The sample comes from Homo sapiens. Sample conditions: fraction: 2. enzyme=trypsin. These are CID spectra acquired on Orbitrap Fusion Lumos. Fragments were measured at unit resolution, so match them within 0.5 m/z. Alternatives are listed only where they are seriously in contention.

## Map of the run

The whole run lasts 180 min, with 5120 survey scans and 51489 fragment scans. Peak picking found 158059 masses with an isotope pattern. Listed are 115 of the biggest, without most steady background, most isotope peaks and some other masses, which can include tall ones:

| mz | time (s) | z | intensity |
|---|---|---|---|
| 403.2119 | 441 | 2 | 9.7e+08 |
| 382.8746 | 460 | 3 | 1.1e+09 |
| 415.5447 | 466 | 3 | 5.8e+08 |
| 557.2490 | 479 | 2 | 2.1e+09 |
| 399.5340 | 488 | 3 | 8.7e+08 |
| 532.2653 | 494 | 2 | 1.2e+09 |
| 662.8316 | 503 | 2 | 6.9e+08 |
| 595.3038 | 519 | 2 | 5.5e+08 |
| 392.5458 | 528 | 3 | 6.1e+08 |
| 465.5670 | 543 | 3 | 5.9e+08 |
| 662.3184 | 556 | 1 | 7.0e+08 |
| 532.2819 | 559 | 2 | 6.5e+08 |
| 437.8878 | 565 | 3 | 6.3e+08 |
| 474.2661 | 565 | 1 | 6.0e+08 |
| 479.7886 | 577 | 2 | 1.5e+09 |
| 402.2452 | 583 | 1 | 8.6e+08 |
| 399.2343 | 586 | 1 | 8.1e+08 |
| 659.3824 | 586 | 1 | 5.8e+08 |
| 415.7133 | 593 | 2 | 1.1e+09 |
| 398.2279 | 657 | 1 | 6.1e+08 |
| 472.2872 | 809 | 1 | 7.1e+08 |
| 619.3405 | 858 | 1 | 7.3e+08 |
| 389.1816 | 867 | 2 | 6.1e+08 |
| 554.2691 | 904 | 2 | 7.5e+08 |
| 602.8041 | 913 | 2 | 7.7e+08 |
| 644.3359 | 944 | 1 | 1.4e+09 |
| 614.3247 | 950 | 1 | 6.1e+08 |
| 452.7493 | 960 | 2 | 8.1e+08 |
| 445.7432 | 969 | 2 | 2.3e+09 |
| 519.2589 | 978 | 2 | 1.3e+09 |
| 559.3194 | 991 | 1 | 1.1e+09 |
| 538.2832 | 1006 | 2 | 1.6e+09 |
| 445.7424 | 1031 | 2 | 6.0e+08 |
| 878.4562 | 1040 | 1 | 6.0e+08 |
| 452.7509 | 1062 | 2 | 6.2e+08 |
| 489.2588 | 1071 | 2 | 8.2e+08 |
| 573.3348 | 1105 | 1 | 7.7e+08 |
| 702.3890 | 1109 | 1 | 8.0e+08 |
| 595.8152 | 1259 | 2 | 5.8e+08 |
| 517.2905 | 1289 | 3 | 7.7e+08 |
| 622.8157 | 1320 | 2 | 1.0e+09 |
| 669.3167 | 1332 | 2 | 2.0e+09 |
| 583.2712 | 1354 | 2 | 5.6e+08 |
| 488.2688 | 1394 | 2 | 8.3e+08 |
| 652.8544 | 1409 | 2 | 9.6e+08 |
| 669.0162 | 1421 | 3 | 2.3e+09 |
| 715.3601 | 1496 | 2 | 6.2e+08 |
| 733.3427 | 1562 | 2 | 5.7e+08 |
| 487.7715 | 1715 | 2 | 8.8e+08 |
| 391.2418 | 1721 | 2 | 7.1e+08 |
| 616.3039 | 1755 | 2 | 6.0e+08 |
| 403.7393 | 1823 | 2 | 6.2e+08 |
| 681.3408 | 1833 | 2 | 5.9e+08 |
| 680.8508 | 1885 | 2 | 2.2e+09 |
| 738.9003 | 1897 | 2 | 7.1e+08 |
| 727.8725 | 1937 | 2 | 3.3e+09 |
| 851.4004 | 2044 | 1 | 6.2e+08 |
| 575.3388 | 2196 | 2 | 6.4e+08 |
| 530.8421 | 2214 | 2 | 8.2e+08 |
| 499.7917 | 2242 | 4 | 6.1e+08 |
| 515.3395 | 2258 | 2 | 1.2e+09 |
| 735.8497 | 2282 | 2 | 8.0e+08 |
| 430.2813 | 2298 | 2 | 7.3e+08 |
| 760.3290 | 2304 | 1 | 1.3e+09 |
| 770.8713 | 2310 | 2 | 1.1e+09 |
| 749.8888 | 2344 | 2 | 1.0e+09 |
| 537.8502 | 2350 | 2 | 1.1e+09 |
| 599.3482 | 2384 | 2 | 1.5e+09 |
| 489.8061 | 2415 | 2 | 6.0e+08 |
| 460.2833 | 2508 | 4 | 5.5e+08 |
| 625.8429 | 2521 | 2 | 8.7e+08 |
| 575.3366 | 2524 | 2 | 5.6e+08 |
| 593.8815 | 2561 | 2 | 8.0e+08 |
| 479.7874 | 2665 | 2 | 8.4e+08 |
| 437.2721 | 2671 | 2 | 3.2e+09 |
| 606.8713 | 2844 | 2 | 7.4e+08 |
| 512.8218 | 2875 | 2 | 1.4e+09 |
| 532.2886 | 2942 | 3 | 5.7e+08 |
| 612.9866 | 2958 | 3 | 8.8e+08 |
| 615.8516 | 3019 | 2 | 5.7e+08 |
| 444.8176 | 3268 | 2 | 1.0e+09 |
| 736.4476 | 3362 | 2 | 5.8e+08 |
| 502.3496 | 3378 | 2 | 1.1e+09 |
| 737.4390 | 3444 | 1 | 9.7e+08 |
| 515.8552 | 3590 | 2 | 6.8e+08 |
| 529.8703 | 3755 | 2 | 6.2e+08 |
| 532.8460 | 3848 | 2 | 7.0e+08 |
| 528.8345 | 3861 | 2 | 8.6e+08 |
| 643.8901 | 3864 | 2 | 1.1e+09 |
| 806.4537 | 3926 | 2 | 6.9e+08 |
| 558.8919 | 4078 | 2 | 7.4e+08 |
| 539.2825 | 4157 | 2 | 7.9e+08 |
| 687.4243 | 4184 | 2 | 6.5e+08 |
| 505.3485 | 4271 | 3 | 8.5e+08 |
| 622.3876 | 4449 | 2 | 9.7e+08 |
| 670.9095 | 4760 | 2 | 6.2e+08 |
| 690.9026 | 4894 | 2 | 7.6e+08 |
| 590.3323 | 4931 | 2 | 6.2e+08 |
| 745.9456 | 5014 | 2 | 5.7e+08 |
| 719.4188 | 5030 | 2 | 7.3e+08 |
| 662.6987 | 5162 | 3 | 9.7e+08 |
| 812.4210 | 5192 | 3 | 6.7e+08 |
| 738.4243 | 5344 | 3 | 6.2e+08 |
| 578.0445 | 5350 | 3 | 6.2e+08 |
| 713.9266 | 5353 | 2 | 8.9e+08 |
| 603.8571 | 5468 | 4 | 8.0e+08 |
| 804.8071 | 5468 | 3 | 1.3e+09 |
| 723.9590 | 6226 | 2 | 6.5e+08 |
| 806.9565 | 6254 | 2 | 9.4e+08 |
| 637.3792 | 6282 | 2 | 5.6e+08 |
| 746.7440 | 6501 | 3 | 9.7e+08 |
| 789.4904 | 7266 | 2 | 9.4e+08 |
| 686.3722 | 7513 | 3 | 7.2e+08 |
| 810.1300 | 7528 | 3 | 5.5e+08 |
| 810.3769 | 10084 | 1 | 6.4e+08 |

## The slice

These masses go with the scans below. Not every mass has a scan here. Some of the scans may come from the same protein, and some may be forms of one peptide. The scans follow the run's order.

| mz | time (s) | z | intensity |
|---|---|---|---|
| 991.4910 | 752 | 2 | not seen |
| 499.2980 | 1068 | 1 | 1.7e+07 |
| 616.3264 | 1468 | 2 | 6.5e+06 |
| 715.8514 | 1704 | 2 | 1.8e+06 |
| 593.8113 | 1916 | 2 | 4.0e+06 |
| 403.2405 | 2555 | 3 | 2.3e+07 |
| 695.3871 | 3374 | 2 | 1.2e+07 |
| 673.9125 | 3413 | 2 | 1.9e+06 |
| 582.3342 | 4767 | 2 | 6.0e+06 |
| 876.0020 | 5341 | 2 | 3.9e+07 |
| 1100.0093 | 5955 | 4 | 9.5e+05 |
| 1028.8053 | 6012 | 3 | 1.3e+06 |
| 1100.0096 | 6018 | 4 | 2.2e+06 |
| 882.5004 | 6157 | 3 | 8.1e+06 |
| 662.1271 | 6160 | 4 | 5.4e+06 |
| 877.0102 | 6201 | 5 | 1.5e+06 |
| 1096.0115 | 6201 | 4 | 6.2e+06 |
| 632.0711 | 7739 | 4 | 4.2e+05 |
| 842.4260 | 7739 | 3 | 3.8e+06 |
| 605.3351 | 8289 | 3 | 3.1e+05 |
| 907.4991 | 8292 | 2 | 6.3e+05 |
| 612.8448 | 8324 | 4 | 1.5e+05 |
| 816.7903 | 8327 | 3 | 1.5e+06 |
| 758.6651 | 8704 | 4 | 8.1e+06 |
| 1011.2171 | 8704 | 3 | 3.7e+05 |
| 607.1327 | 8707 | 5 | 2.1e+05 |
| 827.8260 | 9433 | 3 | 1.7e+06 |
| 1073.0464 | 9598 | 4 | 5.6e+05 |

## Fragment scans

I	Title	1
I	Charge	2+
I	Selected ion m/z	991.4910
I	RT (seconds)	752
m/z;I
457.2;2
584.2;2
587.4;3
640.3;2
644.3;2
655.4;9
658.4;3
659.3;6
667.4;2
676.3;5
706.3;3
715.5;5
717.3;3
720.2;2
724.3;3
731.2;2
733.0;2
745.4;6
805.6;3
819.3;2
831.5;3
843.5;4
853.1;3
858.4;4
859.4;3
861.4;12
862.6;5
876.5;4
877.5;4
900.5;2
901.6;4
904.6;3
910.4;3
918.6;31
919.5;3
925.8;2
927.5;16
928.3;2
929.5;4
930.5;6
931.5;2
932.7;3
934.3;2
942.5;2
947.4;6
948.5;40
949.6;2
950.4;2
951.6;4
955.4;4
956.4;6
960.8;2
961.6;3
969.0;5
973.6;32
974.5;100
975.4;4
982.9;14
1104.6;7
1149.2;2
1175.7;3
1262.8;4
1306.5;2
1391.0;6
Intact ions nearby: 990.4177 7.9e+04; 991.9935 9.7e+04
Putative peptide: [TMT6plex]-K[TMT6plex]QAGSSSASQGC[Carbamidomethyl]NNQ
Confidence in the match: near certain
Protein: MAP kinase-activated protein kinase 3 (MAPKAPK3, Q16644)
Ion assignments: 720.2 y6, 587.4 b1, 715.5 b2, 843.5 b4, 930.5 b5, 1104.6 b7, 1175.7 b8, 1262.8 b9, 918.6 b14++, 861.4 y8-NH3, 947.4 y9-H2O, 931.5 b5 iso1

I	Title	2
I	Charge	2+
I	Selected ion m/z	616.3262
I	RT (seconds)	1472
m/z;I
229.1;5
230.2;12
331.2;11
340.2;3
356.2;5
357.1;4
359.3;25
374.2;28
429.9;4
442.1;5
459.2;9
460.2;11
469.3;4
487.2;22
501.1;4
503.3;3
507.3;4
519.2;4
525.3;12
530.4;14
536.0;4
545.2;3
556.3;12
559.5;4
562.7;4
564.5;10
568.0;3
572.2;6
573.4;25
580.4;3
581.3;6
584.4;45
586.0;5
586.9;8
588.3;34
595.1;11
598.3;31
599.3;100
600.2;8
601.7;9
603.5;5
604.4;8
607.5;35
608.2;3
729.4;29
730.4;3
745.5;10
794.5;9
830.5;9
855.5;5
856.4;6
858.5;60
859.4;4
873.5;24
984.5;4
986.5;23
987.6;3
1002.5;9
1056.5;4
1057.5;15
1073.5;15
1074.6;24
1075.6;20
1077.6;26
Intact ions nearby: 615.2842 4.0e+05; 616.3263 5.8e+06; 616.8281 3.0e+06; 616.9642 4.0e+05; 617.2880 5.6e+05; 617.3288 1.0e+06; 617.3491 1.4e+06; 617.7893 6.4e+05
Putative peptide: [TMT6plex]-EQELEQAR
Confidence in the match: near certain
Protein: Rootletin (CROCC, Q5TZA2)
Ion assignments: 374.2 y3, 503.3 y4, 745.5 y6, 873.5 y7, 359.3 b1, 487.2 b2, 729.4 b4, 858.5 b5, 986.5 b6, 1057.5 b7, 229.1 y2-NH3, 356.2 y3-H2O, 855.5 y7-H2O, 856.4 y7-NH3, 469.3 b2-H2O, 598.3 b3-H2O, 599.3 b3-NH3, 331.2 a1, 459.2 a2, 588.3 a3, 830.5 a5, 607.5 precursor-H2O++, 600.2 b3-NH3 iso1, 730.4 b4 iso1, 859.4 b5 iso1, 987.6 b6 iso1

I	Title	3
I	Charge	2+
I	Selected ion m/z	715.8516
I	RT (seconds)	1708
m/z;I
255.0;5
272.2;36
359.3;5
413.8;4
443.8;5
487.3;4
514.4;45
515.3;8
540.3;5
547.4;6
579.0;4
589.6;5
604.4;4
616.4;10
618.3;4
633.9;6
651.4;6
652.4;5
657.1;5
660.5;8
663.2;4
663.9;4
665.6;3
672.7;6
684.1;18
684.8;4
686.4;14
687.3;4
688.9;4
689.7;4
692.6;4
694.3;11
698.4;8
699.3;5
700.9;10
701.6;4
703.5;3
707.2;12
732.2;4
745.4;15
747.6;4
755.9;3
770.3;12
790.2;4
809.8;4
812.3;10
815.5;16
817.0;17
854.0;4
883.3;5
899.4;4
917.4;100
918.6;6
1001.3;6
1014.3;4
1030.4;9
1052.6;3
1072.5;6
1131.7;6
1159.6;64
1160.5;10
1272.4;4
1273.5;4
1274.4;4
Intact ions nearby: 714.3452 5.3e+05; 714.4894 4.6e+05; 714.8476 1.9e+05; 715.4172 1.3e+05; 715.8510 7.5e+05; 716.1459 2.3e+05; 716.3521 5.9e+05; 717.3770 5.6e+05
Putative peptide: [TMT6plex]-EAGEQ[Deamidated]GDIEPR
Confidence in the match: near certain
Protein: Ras GTPase-activating protein-binding protein 1 (G3BP1, Q13283)
Ion assignments: 272.2 y2, 514.4 y4, 686.4 y6, 815.5 y7, 1072.5 y10, 359.3 b1, 487.3 b3, 616.4 b4, 745.4 b5, 917.4 b7, 1030.4 b8, 1159.6 b9, 899.4 b7-H2O, 707.2 precursor-H2O++, 515.3 y4 iso1, 687.3 y6 iso1, 918.6 b7 iso1, 1160.5 b9 iso1

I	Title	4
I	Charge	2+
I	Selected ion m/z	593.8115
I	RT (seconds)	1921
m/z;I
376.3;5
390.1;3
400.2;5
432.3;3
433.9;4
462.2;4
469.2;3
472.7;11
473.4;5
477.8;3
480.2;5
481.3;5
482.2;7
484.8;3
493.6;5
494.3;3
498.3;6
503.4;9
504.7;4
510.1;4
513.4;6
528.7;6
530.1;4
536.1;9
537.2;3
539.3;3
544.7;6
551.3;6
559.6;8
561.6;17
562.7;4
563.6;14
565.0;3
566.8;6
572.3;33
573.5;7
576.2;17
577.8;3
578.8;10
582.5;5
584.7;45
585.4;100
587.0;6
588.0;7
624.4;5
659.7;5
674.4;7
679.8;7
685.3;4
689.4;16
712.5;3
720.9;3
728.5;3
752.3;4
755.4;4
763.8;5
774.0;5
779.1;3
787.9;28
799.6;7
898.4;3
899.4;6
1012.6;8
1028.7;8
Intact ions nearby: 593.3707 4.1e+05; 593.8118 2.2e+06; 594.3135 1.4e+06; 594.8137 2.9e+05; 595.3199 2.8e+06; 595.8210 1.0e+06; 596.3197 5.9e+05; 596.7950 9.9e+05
Putative peptide: unknown

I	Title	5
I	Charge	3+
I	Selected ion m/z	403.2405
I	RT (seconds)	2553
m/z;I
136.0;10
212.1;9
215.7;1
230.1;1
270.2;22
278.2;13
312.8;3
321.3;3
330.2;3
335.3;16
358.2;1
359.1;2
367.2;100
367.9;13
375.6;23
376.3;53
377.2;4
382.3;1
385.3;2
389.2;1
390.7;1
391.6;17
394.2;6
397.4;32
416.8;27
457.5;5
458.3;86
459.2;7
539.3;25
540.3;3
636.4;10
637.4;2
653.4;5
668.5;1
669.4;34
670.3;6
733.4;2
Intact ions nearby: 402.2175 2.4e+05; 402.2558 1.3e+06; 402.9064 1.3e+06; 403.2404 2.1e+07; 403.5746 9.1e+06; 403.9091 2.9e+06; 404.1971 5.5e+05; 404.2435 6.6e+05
Putative peptide: no peptide assigned

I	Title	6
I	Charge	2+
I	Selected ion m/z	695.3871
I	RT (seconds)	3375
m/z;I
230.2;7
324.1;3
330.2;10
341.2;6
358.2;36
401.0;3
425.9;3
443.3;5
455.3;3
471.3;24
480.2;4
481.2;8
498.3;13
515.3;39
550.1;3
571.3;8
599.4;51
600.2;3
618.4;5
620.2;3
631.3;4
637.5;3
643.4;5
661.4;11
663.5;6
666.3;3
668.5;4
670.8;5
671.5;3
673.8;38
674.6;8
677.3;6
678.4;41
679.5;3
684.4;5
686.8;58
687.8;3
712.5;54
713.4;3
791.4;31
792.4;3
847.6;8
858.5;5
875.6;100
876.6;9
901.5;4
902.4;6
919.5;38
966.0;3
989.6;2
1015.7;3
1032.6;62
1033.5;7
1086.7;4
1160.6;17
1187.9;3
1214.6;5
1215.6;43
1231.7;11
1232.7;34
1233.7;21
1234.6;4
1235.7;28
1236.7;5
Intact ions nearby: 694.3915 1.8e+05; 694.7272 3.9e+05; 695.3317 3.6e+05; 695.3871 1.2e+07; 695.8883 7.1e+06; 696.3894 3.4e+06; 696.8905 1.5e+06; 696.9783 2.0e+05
Putative peptide: [TMT6plex]-QLQIYPNER
Confidence in the match: near certain
Protein: Dipeptidyl peptidase 9 (DPP9, Q86TI2)
Ion assignments: 515.3 y4, 678.4 y5, 791.4 y6, 919.5 y7, 1032.6 y8, 358.2 b1, 471.3 b2, 599.4 b3, 712.5 b4, 875.6 b5, 1086.7 b7, 1215.6 b8, 498.3 y4-NH3, 661.4 y5-NH3, 901.5 y7-H2O, 902.4 y7-NH3, 858.5 b5-NH3, 330.2 a1, 443.3 a2, 847.6 a5, 686.8 precursor-H2O++, 679.5 y5 iso1, 713.4 b4 iso1, 792.4 y6 iso1, 876.6 b5 iso1, 1033.5 y8 iso1

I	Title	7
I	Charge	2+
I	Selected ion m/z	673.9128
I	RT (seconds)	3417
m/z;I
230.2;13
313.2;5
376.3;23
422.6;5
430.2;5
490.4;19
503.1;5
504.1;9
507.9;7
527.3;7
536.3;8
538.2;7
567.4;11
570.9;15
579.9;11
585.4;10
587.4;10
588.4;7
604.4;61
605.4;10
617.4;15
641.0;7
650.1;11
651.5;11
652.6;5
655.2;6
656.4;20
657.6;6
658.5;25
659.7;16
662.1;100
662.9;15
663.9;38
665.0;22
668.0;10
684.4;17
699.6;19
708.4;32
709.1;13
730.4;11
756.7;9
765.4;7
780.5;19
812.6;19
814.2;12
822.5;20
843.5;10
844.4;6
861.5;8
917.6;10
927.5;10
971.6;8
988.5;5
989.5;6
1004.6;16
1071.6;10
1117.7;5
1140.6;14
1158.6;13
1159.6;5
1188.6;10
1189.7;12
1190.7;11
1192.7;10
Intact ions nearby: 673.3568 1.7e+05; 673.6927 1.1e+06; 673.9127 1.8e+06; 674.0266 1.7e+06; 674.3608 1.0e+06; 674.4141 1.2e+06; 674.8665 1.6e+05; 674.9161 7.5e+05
Putative peptide: [TMT6plex]-LSHYLQK[TMT6plex]
Confidence in the match: very likely
Protein: CTP synthase 1 (CTPS1, P17812)
Ion assignments: 376.3 y1, 504.1 y2, 617.4 y3, 780.5 y4, 917.6 y5, 1004.6 y6, 503.1 y6++, 430.2 b2, 567.4 b3, 730.4 b4, 843.5 b5, 971.6 b6, 844.4 b5 iso1

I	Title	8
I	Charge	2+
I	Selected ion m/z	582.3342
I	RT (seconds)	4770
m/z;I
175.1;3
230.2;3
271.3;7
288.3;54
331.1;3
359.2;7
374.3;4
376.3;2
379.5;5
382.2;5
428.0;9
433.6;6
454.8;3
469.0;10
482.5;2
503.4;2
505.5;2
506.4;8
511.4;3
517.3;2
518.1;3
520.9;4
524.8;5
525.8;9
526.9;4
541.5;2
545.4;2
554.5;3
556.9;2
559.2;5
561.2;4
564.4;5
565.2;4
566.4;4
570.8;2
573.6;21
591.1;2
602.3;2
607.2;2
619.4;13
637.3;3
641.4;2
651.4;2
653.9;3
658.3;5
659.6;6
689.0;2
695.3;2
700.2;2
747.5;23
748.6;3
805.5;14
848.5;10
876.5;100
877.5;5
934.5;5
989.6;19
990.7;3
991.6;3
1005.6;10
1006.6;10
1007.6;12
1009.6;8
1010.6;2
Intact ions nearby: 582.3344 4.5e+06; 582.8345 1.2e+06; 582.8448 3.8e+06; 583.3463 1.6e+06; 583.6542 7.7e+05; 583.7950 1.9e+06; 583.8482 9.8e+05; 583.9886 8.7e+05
Putative peptide: [TMT6plex]-EFLQELR
Confidence in the match: very likely
Competing matches: [TMT6plex]-EFIQEIR [long shot]
Protein: Rootletin (CROCC, Q5TZA2) (or a close relative)
Ion assignments (top candidate): 175.1 y1, 288.3 y2, 545.4 y4, 805.5 y6, 359.2 b1, 506.4 b2, 619.4 b3, 747.5 b4, 876.5 b5, 989.6 b6, 271.3 y2-NH3, 848.5 a5, 573.6 precursor-H2O++, 748.6 b4 iso1, 877.5 b5 iso1, 990.7 b6 iso1

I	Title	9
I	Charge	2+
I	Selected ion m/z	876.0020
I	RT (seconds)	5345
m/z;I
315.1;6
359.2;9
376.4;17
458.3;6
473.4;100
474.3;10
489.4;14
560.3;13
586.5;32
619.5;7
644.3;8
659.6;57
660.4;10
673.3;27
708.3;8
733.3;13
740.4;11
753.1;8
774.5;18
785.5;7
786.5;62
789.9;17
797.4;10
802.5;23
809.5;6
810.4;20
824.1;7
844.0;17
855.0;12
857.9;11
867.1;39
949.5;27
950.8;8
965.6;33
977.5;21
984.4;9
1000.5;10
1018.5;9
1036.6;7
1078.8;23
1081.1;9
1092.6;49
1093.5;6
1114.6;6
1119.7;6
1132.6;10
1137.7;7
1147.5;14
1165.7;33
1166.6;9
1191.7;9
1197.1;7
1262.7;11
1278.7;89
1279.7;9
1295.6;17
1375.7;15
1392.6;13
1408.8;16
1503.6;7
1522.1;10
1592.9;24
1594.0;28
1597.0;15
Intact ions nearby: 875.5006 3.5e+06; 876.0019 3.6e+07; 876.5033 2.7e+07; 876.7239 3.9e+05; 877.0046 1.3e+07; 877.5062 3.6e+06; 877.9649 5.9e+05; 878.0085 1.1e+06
Putative peptide: [TMT6plex]-ENSLLYSEIPK[TMT6plex]
Confidence in the match: near certain
Protein: Dipeptidyl peptidase 9 (DPP9, Q86TI2)
Ion assignments: 376.4 y1, 473.4 y2, 586.5 y3, 802.5 y5, 965.6 y6, 1078.8 y7, 1191.7 y8, 359.2 b1, 560.3 b3, 673.3 b4, 786.5 b5, 949.5 b6, 1036.6 b7, 1165.7 b8, 1375.7 b10, 785.5 y5-NH3, 1018.5 b7-H2O, 1147.5 b8-H2O, 1137.7 a8, 1278.7 y9 or b9, 867.1 precursor-H2O++, 474.3 y2 iso1, 1166.6 b8 iso1

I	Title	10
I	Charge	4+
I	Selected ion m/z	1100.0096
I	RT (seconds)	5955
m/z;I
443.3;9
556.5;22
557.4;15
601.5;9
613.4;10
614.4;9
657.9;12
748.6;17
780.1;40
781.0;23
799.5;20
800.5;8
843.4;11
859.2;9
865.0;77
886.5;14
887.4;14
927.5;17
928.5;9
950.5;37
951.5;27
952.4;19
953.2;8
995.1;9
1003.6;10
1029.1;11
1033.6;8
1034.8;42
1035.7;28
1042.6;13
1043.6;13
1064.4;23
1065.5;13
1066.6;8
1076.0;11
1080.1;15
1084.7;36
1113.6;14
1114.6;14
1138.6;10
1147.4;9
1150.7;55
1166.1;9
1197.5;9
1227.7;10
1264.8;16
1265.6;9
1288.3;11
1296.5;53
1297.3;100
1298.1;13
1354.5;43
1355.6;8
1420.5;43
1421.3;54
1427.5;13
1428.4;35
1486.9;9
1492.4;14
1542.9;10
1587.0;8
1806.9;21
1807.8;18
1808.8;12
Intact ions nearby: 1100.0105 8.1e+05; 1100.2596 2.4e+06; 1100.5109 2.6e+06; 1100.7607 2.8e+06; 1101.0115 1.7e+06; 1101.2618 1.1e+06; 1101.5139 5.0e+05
Putative peptide: [TMT6plex]-NVLGWQDANSTEFDPTTSHPVVVDMPEHNPGQM[Oxidation]GGTMR
Confidence in the match: likely
Competing matches: [TMT6plex]-NVLGWQDANSTEFDPTTSHPVVVDMPEHNPGQMGGTM[Oxidation]R [long shot]
Protein: CTP synthase 1 (CTPS1, P17812)
Ion assignments (top candidate): 950.5 y9, 1064.4 y10, 601.5 y11++, 780.1 y14++, 1034.8 y19++, 1197.5 y22++, 1296.5 y24++, 995.1 y27+++, 443.3 b2, 556.5 b3, 613.4 b4, 799.5 b5, 927.5 b6, 1042.6 b7, 1113.6 b8, 1227.7 b9, 1806.9 b14, 1420.5 b24++, 1427.5 y13 or y26++, 800.5 b5 iso1, 928.5 b6 iso1, 951.5 y9 iso1, 1065.5 y10 iso1, 1807.8 b14 iso1

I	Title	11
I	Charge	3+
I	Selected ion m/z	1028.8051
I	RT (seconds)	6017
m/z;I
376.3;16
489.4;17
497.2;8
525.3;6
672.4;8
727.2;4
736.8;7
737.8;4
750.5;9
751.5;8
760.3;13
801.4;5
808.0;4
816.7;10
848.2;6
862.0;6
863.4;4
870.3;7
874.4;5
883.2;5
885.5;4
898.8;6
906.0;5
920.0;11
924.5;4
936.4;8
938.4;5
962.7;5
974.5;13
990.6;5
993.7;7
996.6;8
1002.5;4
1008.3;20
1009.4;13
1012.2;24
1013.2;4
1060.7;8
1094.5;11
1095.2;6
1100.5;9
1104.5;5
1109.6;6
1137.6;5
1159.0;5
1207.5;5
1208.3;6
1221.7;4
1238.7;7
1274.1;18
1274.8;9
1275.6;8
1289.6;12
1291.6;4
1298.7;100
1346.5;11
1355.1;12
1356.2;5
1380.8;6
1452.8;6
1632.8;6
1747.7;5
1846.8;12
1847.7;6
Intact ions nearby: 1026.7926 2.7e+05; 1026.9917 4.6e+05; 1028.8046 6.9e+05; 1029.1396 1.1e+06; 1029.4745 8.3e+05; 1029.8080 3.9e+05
Putative peptide: [TMT6plex]-DQQAEDDEDDELDVTEEENFLK[TMT6plex]
Confidence in the match: near certain
Protein: CBY1-interacting BAR domain-containing protein 1 (CIBAR1, A1XBS5)
Ion assignments: 376.3 y1, 489.4 y2, 750.5 y4, 1137.6 y7, 1238.7 y8, 1452.8 y10, 848.2 y12++, 672.4 b4, 801.4 b5, 760.3 b11++, 1632.8 b12, 816.7 b12++, 1747.7 b13, 874.4 b13++, 1846.8 b14, 974.5 b15++, 1298.7 b20++, 1355.1 b21++, 990.6 y6-H2O, 1221.7 y8-NH3, 808.0 b12-H2O++, 1094.5 b17-H2O++, 1159.0 b18-H2O++, 1289.6 b20-H2O++, 1346.5 b21-H2O++ or b21-NH3++, 1847.7 b14 iso1

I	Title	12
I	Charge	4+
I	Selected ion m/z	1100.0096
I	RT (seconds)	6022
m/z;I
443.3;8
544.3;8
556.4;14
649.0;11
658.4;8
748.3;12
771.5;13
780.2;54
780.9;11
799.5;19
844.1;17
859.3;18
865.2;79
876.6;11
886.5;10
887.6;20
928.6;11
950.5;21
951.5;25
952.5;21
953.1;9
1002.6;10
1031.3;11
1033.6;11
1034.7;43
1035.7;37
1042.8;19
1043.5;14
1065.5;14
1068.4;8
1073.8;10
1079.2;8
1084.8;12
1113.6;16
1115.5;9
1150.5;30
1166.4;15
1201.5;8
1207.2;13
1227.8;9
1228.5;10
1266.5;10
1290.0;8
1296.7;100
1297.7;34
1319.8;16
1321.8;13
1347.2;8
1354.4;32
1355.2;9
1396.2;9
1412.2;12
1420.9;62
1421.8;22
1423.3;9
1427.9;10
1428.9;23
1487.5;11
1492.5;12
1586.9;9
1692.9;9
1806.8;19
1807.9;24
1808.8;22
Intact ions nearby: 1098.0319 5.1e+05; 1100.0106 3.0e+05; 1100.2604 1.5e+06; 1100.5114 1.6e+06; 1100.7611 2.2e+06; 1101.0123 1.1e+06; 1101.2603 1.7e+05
Putative peptide: [TMT6plex]-NVLGWQDANSTEFDPTTSHPVVVDMPEHNPGQM[Oxidation]GGTMR
Confidence in the match: toss-up
Competing matches: [TMT6plex]-NVLGWQDANSTEFDPTTSHPVVVDMPEHNPGQMGGTM[Oxidation]R [long shot]
Protein: CTP synthase 1 (CTPS1, P17812)
Ion assignments (top candidate): 950.5 y9, 1201.5 y11, 780.2 y14++, 1034.7 y19++, 443.3 b2, 556.4 b3, 799.5 b5, 1042.8 b7, 1113.6 b8, 1227.8 b9, 1806.8 b14, 1807.9 b14 iso1

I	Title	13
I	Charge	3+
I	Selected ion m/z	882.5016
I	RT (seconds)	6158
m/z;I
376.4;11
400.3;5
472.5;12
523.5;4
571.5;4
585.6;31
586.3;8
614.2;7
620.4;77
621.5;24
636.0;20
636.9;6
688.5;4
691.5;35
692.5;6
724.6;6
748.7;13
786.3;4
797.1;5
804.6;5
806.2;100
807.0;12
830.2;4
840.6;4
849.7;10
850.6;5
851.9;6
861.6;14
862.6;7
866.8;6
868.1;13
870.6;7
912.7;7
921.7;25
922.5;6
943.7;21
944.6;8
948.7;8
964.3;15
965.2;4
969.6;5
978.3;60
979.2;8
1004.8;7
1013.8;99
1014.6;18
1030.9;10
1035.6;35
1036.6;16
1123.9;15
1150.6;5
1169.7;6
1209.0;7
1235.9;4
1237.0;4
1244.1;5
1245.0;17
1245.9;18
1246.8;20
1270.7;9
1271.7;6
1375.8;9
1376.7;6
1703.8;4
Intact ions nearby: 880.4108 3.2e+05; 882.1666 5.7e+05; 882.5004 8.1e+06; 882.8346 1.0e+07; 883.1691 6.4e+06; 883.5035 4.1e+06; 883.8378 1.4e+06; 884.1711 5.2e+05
Putative peptide: [TMT6plex]-GIWK[TMT6plex]PETPQDSSGLAPFK[TMT6plex]
Confidence in the match: near certain
Protein: WASH complex subunit 2A (WASHC2A, Q641Q2) (or a close relative)
Ion assignments: 376.4 y1, 523.5 y2, 620.4 y3, 691.5 y4, 804.6 y5, 861.6 y6, 948.7 y7, 1035.6 y8, 1150.6 y9, 1375.8 y11, 688.5 y11++, 851.9 y14++, 1030.9 y15++, 1123.9 y16++, 400.3 b2, 943.7 b4, 472.5 b4++, 1169.7 b6, 585.6 b6++, 1270.7 b7, 636.0 b7++, 748.7 b9++, 806.2 b10++, 849.7 b11++, 921.7 b13++, 978.3 b14++, 1013.8 b15++, 797.1 b10-H2O++, 840.6 b11-H2O++, 912.7 b13-H2O++, 621.5 y3 iso1, 692.5 y4 iso1, 862.6 y6 iso1, 944.6 b4 iso1, 1036.6 y8 iso1, 1271.7 b7 iso1, 1376.7 y11 iso1

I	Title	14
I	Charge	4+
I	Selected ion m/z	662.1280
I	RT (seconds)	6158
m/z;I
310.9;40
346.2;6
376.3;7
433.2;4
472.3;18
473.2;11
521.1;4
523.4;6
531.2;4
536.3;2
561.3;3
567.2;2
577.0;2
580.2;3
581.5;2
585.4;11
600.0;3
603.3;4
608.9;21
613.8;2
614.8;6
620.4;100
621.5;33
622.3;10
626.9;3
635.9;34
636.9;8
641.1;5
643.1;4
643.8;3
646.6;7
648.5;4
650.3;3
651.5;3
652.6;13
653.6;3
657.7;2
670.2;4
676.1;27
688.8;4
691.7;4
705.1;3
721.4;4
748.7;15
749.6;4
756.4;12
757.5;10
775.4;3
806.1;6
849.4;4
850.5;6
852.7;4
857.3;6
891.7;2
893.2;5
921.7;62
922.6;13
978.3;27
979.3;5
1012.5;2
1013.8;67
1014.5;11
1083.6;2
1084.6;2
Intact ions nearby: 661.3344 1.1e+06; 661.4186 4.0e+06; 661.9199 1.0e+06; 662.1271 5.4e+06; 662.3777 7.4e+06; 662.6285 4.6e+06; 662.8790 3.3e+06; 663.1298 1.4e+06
Same neutral mass as scan 13, in a different charge state and at about the same time. The peaks in common include scan 13's b9++, b10++, b13++, b14++, b15++, y1, y2 and y3.
Putative peptide: [TMT6plex]-GIWK[TMT6plex]PETPQDSSGLAPFK[TMT6plex]
Confidence in the match: near certain
Protein: WASH complex subunit 2A (WASHC2A, Q641Q2) (or a close relative)
Ion assignments: 376.3 y1, 523.4 y2, 620.4 y3, 310.9 y3++, 472.3 b4++, 585.4 b6++, 635.9 b7++, 748.7 b9++, 806.1 b10++, 893.2 b12++, 921.7 b13++, 978.3 b14++, 1013.8 b15++, 621.5 y3 iso1

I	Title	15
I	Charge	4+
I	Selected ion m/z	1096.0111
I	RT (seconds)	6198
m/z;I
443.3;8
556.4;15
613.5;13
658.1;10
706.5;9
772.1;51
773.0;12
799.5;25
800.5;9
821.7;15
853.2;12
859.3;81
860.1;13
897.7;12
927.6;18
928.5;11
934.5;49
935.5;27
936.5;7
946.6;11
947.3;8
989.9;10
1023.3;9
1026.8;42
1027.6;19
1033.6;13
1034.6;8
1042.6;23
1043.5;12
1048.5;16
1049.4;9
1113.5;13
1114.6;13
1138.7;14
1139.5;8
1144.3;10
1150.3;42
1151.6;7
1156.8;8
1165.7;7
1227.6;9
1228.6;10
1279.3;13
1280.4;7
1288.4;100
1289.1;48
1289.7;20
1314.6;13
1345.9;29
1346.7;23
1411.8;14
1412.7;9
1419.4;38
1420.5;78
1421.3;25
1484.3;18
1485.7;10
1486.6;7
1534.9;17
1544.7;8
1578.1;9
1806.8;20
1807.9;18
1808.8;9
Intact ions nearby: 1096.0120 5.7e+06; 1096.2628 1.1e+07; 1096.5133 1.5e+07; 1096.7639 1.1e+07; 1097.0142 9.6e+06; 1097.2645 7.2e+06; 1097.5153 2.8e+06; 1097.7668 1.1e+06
Putative peptide: [TMT6plex]-NVLGWQDANSTEFDPTTSHPVVVDMPEHNPGQMGGTMR
Confidence in the match: near certain
Protein: CTP synthase 1 (CTPS1, P17812)
Ion assignments: 934.5 y9, 1048.5 y10, 1314.6 y12, 706.5 y13++, 772.1 y14++, 1026.8 y19++, 1138.7 y21++, 1288.4 y24++, 859.3 y24+++, 1345.9 y25++, 897.7 y25+++, 1419.4 y26++, 946.6 y26+++, 1023.3 y28+++, 1578.1 y29++, 443.3 b2, 556.4 b3, 613.5 b4, 799.5 b5, 927.6 b6, 1042.6 b7, 1113.5 b8, 1227.6 b9, 1544.7 b12, 1806.8 b14, 1165.7 b19++, 1420.5 b24++, 1485.7 b25++, 1150.3 b29+++, 1279.3 y24-H2O++, 1156.8 b19-H2O++, 658.1 y12++ or b10++, 800.5 b5 iso1, 928.5 b6 iso1, 935.5 y9 iso1, 1043.5 b7 iso1, 1049.4 y10 iso1, 1807.9 b14 iso1

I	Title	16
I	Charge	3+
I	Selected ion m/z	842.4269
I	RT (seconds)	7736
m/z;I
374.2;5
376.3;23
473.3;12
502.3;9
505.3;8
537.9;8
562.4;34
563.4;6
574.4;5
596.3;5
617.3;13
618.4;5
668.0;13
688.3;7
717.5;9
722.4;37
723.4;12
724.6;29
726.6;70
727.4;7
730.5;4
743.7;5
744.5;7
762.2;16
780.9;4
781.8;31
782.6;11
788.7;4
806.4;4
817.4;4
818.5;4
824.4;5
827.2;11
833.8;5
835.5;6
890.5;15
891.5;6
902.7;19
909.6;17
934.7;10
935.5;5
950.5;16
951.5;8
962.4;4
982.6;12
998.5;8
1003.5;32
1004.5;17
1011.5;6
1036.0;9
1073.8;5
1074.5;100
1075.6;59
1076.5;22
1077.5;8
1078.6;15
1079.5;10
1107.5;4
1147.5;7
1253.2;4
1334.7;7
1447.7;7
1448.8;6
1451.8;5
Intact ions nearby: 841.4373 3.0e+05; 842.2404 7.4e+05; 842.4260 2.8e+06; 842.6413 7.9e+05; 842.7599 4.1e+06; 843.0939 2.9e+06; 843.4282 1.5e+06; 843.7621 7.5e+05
Putative peptide: [TMT6plex]-WTEEDIAPYIQDLC[Carbamidomethyl]GEK[TMT6plex]
Confidence in the match: near certain
Protein: Sister chromatid cohesion protein DCC1 (DSCC1, Q9BVC3)
Ion assignments: 376.3 y1, 505.3 y2, 562.4 y3, 722.4 y4, 835.5 y5, 950.5 y6, 1078.6 y7, 596.3 y8++, 1451.8 y10, 726.6 y10++, 762.2 y11++, 890.5 b5, 1003.5 b6, 502.3 b6++, 1074.5 b7, 537.9 b7++, 1334.7 b9, 668.0 b9++, 1447.7 b10, 724.6 b10++, 902.7 b13++, 982.6 b14++, 817.4 y5-H2O, 717.5 y10-H2O++, 563.4 y3 iso1, 723.4 y4 iso1, 891.5 b5 iso1, 951.5 y6 iso1, 1004.5 b6 iso1, 1079.5 y7 iso1, 1448.8 b10 iso1

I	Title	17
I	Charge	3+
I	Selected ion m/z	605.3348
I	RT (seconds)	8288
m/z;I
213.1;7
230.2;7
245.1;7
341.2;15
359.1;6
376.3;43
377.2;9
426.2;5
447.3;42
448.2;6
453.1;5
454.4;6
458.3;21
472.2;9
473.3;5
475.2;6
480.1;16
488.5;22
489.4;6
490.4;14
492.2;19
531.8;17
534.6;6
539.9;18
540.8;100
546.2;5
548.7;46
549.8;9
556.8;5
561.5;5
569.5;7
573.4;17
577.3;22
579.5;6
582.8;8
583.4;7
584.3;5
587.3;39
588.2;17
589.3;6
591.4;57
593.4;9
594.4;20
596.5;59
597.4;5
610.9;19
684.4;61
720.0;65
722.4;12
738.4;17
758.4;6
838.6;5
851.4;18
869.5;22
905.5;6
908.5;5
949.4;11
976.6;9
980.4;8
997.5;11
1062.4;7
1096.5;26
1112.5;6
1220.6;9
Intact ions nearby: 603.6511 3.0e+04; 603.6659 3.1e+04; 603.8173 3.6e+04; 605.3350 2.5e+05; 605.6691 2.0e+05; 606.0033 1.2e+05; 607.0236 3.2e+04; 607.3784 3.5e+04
Putative peptide: [TMT6plex]-LGLMNFADEFAK[TMT6plex]
Confidence in the match: very likely
Protein: CBY1-interacting BAR domain-containing protein 1 (CIBAR1, A1XBS5)
Ion assignments: 376.3 y1, 447.3 y2, 594.4 y3, 838.6 y5, 758.4 b5, 905.5 b6, 976.6 b7, 546.2 b8++, 1220.6 b9, 610.9 b9++, 684.4 b10++, 720.0 b11++, 377.2 y1 iso1, 448.2 y2 iso1

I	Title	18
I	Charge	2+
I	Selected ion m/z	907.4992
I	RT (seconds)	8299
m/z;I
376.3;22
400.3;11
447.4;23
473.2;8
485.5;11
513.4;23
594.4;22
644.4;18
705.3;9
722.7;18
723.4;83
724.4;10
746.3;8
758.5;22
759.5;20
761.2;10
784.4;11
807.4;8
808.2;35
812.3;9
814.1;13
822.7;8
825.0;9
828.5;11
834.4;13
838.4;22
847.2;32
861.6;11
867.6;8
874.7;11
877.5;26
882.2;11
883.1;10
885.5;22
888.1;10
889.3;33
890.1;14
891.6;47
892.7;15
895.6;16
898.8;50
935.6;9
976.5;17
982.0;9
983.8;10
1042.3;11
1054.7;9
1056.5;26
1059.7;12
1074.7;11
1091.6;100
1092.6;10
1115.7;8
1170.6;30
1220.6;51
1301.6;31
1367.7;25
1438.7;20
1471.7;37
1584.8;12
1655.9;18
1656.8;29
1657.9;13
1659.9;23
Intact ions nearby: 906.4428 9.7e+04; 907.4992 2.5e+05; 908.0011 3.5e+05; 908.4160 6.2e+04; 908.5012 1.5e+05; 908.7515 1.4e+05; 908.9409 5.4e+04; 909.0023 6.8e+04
Same neutral mass as scan 17, at another charge and at about the same time. Shared peaks include that scan's b5, b7, b9, y1, y2, y3 and y5.
Putative peptide: [TMT6plex]-LGLMNFADEFAK[TMT6plex]
Confidence in the match: near certain
Protein: CBY1-interacting BAR domain-containing protein 1 (CIBAR1, A1XBS5)
Ion assignments: 376.3 y1, 447.4 y2, 594.4 y3, 723.4 y4, 838.4 y5, 1056.5 y7, 1170.6 y8, 1301.6 y9, 1471.7 y11, 400.3 b2, 513.4 b3, 644.4 b4, 758.5 b5, 976.5 b7, 1091.6 b8, 1220.6 b9, 1367.7 b10, 1438.7 b11, 705.3 y4-H2O, 485.5 a3, 877.5 a6, 898.8 precursor-H2O++, 724.4 y4 iso1, 1092.6 b8 iso1

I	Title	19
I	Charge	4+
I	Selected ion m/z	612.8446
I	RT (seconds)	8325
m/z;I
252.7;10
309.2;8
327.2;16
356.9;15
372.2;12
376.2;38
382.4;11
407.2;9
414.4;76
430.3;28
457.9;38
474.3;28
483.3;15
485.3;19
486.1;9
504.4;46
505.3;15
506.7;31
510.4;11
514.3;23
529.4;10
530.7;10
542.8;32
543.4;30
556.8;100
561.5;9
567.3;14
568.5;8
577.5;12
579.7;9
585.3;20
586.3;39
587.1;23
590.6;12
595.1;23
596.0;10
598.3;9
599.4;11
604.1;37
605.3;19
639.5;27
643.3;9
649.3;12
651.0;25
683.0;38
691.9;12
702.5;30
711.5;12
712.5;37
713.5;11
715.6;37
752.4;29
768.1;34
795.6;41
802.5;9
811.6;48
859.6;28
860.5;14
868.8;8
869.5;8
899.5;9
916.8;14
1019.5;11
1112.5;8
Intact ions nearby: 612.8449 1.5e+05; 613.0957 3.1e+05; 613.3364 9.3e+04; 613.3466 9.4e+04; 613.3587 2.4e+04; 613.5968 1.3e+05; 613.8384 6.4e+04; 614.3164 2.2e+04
Putative peptide: [TMT6plex]-ALAQVFC[Carbamidomethyl]EESGLSPLLQK[TMT6plex]
Confidence in the match: near certain
Protein: Sec1 family domain-containing protein 2 (SCFD2, Q8WU76)
Ion assignments: 376.2 y1, 504.4 y2, 252.7 y2++, 457.9 y6++, 514.3 y7++, 586.3 y9++, 651.0 y10++, 715.6 y11++, 795.6 y12++, 414.4 b2, 485.3 b3, 712.5 b5, 859.6 b6, 1019.5 b7, 639.5 b9++, 683.0 b10++, 711.5 b11++, 768.1 b12++, 811.6 b13++, 916.8 b15++, 599.4 y3-H2O, 702.5 b11-H2O++, 802.5 b13-H2O++, 505.3 y2 iso1, 860.5 b6 iso1

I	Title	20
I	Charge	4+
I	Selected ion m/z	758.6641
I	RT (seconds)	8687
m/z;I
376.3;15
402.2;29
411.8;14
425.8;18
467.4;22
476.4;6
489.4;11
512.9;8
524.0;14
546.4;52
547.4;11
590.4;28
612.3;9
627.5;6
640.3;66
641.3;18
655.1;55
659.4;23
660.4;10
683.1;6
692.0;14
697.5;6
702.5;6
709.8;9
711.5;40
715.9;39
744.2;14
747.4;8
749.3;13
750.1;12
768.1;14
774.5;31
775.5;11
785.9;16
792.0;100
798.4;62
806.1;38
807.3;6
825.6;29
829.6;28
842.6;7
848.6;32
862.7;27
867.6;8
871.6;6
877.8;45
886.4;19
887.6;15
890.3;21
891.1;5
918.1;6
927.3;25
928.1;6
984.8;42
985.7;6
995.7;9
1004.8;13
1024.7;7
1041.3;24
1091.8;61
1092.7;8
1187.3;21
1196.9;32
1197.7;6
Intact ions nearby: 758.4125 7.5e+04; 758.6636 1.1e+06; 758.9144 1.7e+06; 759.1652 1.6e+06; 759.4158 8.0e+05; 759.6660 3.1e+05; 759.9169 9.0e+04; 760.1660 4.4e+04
Putative peptide: [TMT6plex]-GDTHPLTLDEILDETQHLDIGLK[TMT6plex]
Confidence in the match: near certain
Protein: Transcription initiation factor IIE subunit beta (GTF2E2, P29084)
Ion assignments: 376.3 y1, 489.4 y2, 546.4 y3, 659.4 y4, 774.5 y5, 887.6 y6, 1024.7 y7, 512.9 y7++, 627.5 y9++, 692.0 y10++, 749.3 y11++, 806.1 y12++, 862.7 y13++, 927.3 y14++, 984.8 y15++, 1041.3 y16++, 1091.8 y17++, 1196.9 y19++, 798.4 y19+++, 877.8 y21+++, 402.2 b2, 640.3 b4, 425.8 b6++, 476.4 b7++, 590.4 b9++, 655.1 b10++, 711.5 b11++, 768.1 b12++, 825.6 b13++, 890.3 b14++, 1004.8 b16++, 715.9 b17+++, 1187.3 b19++, 792.0 b19+++, 829.6 b20+++, 848.6 b21+++, 886.4 b22+++, 918.1 y14-H2O++, 702.5 b11-H2O++, 995.7 b16-H2O++, 547.4 y3 iso1, 641.3 b4 iso1, 660.4 y4 iso1, 775.5 y5 iso1

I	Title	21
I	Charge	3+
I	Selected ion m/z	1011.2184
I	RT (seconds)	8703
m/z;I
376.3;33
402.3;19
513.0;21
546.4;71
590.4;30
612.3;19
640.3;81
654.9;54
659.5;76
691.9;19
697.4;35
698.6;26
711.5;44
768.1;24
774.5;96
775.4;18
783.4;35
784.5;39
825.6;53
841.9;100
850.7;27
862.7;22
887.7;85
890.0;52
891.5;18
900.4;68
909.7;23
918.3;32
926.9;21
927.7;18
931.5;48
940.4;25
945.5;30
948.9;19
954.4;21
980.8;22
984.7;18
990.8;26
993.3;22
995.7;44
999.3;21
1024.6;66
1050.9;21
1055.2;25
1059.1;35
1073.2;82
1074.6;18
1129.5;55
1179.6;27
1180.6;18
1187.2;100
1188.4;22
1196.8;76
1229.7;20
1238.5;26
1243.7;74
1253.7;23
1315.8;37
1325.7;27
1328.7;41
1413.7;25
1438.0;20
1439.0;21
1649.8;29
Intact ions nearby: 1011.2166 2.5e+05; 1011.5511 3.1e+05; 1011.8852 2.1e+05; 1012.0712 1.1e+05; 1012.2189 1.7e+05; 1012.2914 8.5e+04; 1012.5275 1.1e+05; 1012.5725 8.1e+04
The same neutral mass as scan 20, at another charge and at about the same time. The peaks in common include that scan's y6, y7, y7++, y10++, y13++, y14++, y15++ and y19++.
Putative peptide: [TMT6plex]-GDTHPLTLDEILDETQHLDIGLK[TMT6plex]
Confidence in the match: near certain
Protein: Transcription initiation factor IIE subunit beta (GTF2E2, P29084)
Ion assignments: 376.3 y1, 546.4 y3, 659.5 y4, 774.5 y5, 887.7 y6, 1024.6 y7, 513.0 y7++, 1253.7 y9, 691.9 y10++, 862.7 y13++, 926.9 y14++, 984.7 y15++, 1196.8 y19++, 1315.8 y21++, 402.3 b2, 640.3 b4, 1179.6 b9, 590.4 b9++, 654.9 b10++, 711.5 b11++, 768.1 b12++, 1649.8 b13, 825.6 b13++, 890.0 b14++, 940.4 b15++, 1073.2 b17++, 1129.5 b18++, 1187.2 b19++, 1243.7 b20++, 1328.7 b22++, 931.5 b15-H2O++, 995.7 b16-H2O++, 612.3 a4, 775.4 y5 iso1, 1180.6 b9 iso1

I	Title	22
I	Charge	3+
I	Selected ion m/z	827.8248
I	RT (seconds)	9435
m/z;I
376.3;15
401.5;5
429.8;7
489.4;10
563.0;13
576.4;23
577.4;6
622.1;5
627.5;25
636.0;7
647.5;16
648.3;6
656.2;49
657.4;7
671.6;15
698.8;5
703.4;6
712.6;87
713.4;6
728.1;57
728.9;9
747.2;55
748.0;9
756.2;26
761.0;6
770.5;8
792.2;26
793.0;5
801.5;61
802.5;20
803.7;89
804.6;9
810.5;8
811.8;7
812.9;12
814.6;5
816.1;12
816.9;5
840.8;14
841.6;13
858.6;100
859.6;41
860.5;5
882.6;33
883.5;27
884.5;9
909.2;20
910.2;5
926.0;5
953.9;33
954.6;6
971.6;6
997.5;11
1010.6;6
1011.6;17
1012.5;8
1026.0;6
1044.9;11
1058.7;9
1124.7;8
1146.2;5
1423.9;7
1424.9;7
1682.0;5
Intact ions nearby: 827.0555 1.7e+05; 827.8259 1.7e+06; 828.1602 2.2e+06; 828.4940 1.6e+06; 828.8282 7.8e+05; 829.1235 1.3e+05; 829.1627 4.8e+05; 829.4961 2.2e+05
Putative peptide: [TMT6plex]-GVGDVLLQLEGISLGPGASLK[TMT6plex]
Confidence in the match: near certain
Protein: Enkurin domain-containing protein 1 (ENKD1, Q9H0I2)
Ion assignments: 376.3 y1, 489.4 y2, 576.4 y3, 647.5 y4, 801.5 y6, 401.5 y6++, 858.6 y7, 429.8 y7++, 971.6 y8, 1058.7 y9, 770.5 b6, 1011.6 b8, 1124.7 b9, 563.0 b9++, 627.5 b10++, 656.2 b11++, 1423.9 b12, 712.6 b12++, 756.2 b13++, 812.9 b14++, 953.9 b18++, 997.5 b19++, 954.6 y8-NH3, 703.4 b12-H2O++, 747.2 b13-H2O++, 803.7 b14-H2O++, 909.2 b17-H2O++, 1044.9 b20-H2O++, 648.3 y4 iso1, 802.5 y6 iso1, 859.6 y7 iso1, 1012.5 b8 iso1, 1424.9 b12 iso1

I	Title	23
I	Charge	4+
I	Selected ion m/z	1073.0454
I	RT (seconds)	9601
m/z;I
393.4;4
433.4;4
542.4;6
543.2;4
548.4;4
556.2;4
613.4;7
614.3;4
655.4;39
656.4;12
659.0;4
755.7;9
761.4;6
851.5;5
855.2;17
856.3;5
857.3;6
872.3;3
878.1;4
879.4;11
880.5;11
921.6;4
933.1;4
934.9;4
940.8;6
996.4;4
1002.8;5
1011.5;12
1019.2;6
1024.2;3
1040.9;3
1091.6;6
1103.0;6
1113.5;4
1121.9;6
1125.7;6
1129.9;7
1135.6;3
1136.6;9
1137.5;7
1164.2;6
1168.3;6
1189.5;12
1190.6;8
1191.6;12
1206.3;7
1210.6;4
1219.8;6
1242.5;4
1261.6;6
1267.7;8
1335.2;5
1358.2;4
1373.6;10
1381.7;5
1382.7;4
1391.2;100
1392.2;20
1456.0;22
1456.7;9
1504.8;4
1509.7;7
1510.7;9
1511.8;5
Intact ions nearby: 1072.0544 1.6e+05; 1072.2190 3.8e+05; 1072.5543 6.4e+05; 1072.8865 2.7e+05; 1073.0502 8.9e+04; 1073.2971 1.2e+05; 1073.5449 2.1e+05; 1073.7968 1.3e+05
Putative peptide: [TMT6plex]-QALIPVDEDGLEPQVC[Carbamidomethyl]VIELGGTVGDIESM[Oxidation]PFIEAFR
Confidence in the match: very likely
Protein: CTP synthase 1 (CTPS1, P17812)
Ion assignments: 393.4 y3, 879.4 y7, 1113.5 y9, 1242.5 y10, 542.4 b3, 655.4 b4, 851.5 b6, 1210.6 b9, 1267.7 b10, 1168.3 b19++, 1510.7 y13-NH3, 656.4 b4 iso1

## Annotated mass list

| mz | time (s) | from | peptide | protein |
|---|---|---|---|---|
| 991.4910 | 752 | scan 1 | [TMT6plex]-K[TMT6plex]QAGSSSASQGC[Carbamidomethyl]NNQ | MAPKAPK3 |
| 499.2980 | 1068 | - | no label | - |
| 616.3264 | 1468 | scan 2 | [TMT6plex]-EQELEQAR | CROCC |
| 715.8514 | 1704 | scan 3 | [TMT6plex]-EAGEQ[Deamidated]GDIEPR | G3BP1 |
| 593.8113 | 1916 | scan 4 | no label | - |
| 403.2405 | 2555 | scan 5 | no label | - |
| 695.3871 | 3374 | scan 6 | [TMT6plex]-QLQIYPNER | DPP9 |
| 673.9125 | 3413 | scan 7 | [TMT6plex]-LSHYLQK[TMT6plex] | CTPS1 |
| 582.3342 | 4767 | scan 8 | [TMT6plex]-EFLQELR | CROCC (or a close relative) |
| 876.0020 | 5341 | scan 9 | [TMT6plex]-ENSLLYSEIPK[TMT6plex] | DPP9 |
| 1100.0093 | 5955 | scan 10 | [TMT6plex]-NVLGWQDANSTEFDPTTSHPVVVDMPEHNPGQM[Oxidation]GGTMR (site uncertain) | CTPS1 |
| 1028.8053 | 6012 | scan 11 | [TMT6plex]-DQQAEDDEDDELDVTEEENFLK[TMT6plex] | CIBAR1 |
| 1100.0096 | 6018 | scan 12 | [TMT6plex]-NVLGWQDANSTEFDPTTSHPVVVDMPEHNPGQM[Oxidation]GGTMR (site uncertain) | CTPS1 |
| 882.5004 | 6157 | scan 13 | [TMT6plex]-GIWK[TMT6plex]PETPQDSSGLAPFK[TMT6plex] | WASHC2A (or a close relative) |
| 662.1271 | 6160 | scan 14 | [TMT6plex]-GIWK[TMT6plex]PETPQDSSGLAPFK[TMT6plex] | WASHC2A (or a close relative) |
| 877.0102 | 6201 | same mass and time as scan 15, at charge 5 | [TMT6plex]-NVLGWQDANSTEFDPTTSHPVVVDMPEHNPGQMGGTMR | CTPS1 |
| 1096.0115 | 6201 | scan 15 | [TMT6plex]-NVLGWQDANSTEFDPTTSHPVVVDMPEHNPGQMGGTMR | CTPS1 |
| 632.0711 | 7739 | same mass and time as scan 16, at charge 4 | [TMT6plex]-WTEEDIAPYIQDLC[Carbamidomethyl]GEK[TMT6plex] | DSCC1 |
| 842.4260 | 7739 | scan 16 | [TMT6plex]-WTEEDIAPYIQDLC[Carbamidomethyl]GEK[TMT6plex] | DSCC1 |
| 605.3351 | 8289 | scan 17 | [TMT6plex]-LGLMNFADEFAK[TMT6plex] | CIBAR1 |
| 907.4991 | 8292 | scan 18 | [TMT6plex]-LGLMNFADEFAK[TMT6plex] | CIBAR1 |
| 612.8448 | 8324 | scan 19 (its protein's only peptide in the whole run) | [TMT6plex]-ALAQVFC[Carbamidomethyl]EESGLSPLLQK[TMT6plex] | SCFD2 (rests on one peptide) |
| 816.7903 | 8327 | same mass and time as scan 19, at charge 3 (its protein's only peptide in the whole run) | [TMT6plex]-ALAQVFC[Carbamidomethyl]EESGLSPLLQK[TMT6plex] | SCFD2 (rests on one peptide) |
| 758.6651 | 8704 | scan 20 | [TMT6plex]-GDTHPLTLDEILDETQHLDIGLK[TMT6plex] | GTF2E2 |
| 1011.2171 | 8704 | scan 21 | [TMT6plex]-GDTHPLTLDEILDETQHLDIGLK[TMT6plex] | GTF2E2 |
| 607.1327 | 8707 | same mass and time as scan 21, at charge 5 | [TMT6plex]-GDTHPLTLDEILDETQHLDIGLK[TMT6plex] | GTF2E2 |
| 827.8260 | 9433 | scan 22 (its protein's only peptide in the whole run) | [TMT6plex]-GVGDVLLQLEGISLGPGASLK[TMT6plex] | ENKD1 (rests on one peptide) |
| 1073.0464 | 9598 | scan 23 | [TMT6plex]-QALIPVDEDGLEPQVC[Carbamidomethyl]VIELGGTVGDIESM[Oxidation]PFIEAFR | CTPS1 |

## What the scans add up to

- Scans 2 and 8: 2 peptides of Rootletin (CROCC, Q5TZA2). These scans cover residues 847-854 and 1513-1519 of its 2017 residues. 1 of the peptides could also come from a close relative.
- Scans 6 and 9: 2 peptides of Dipeptidyl peptidase 9 (DPP9, Q86TI2). These scans cover residues 83-93 and 831-839 of its 863 residues.
- Scans 7, 10, 12, 15 and 23: 3 peptides of CTP synthase 1 (CTPS1, P17812). These scans cover residues 128-164, 412-449 and 551-557 of its 591 residues.
- Scans 11, 17 and 18: 2 peptides of CBY1-interacting BAR domain-containing protein 1 (CIBAR1, A1XBS5). These scans cover residues 68-79 and 268-289 of its 289 residues.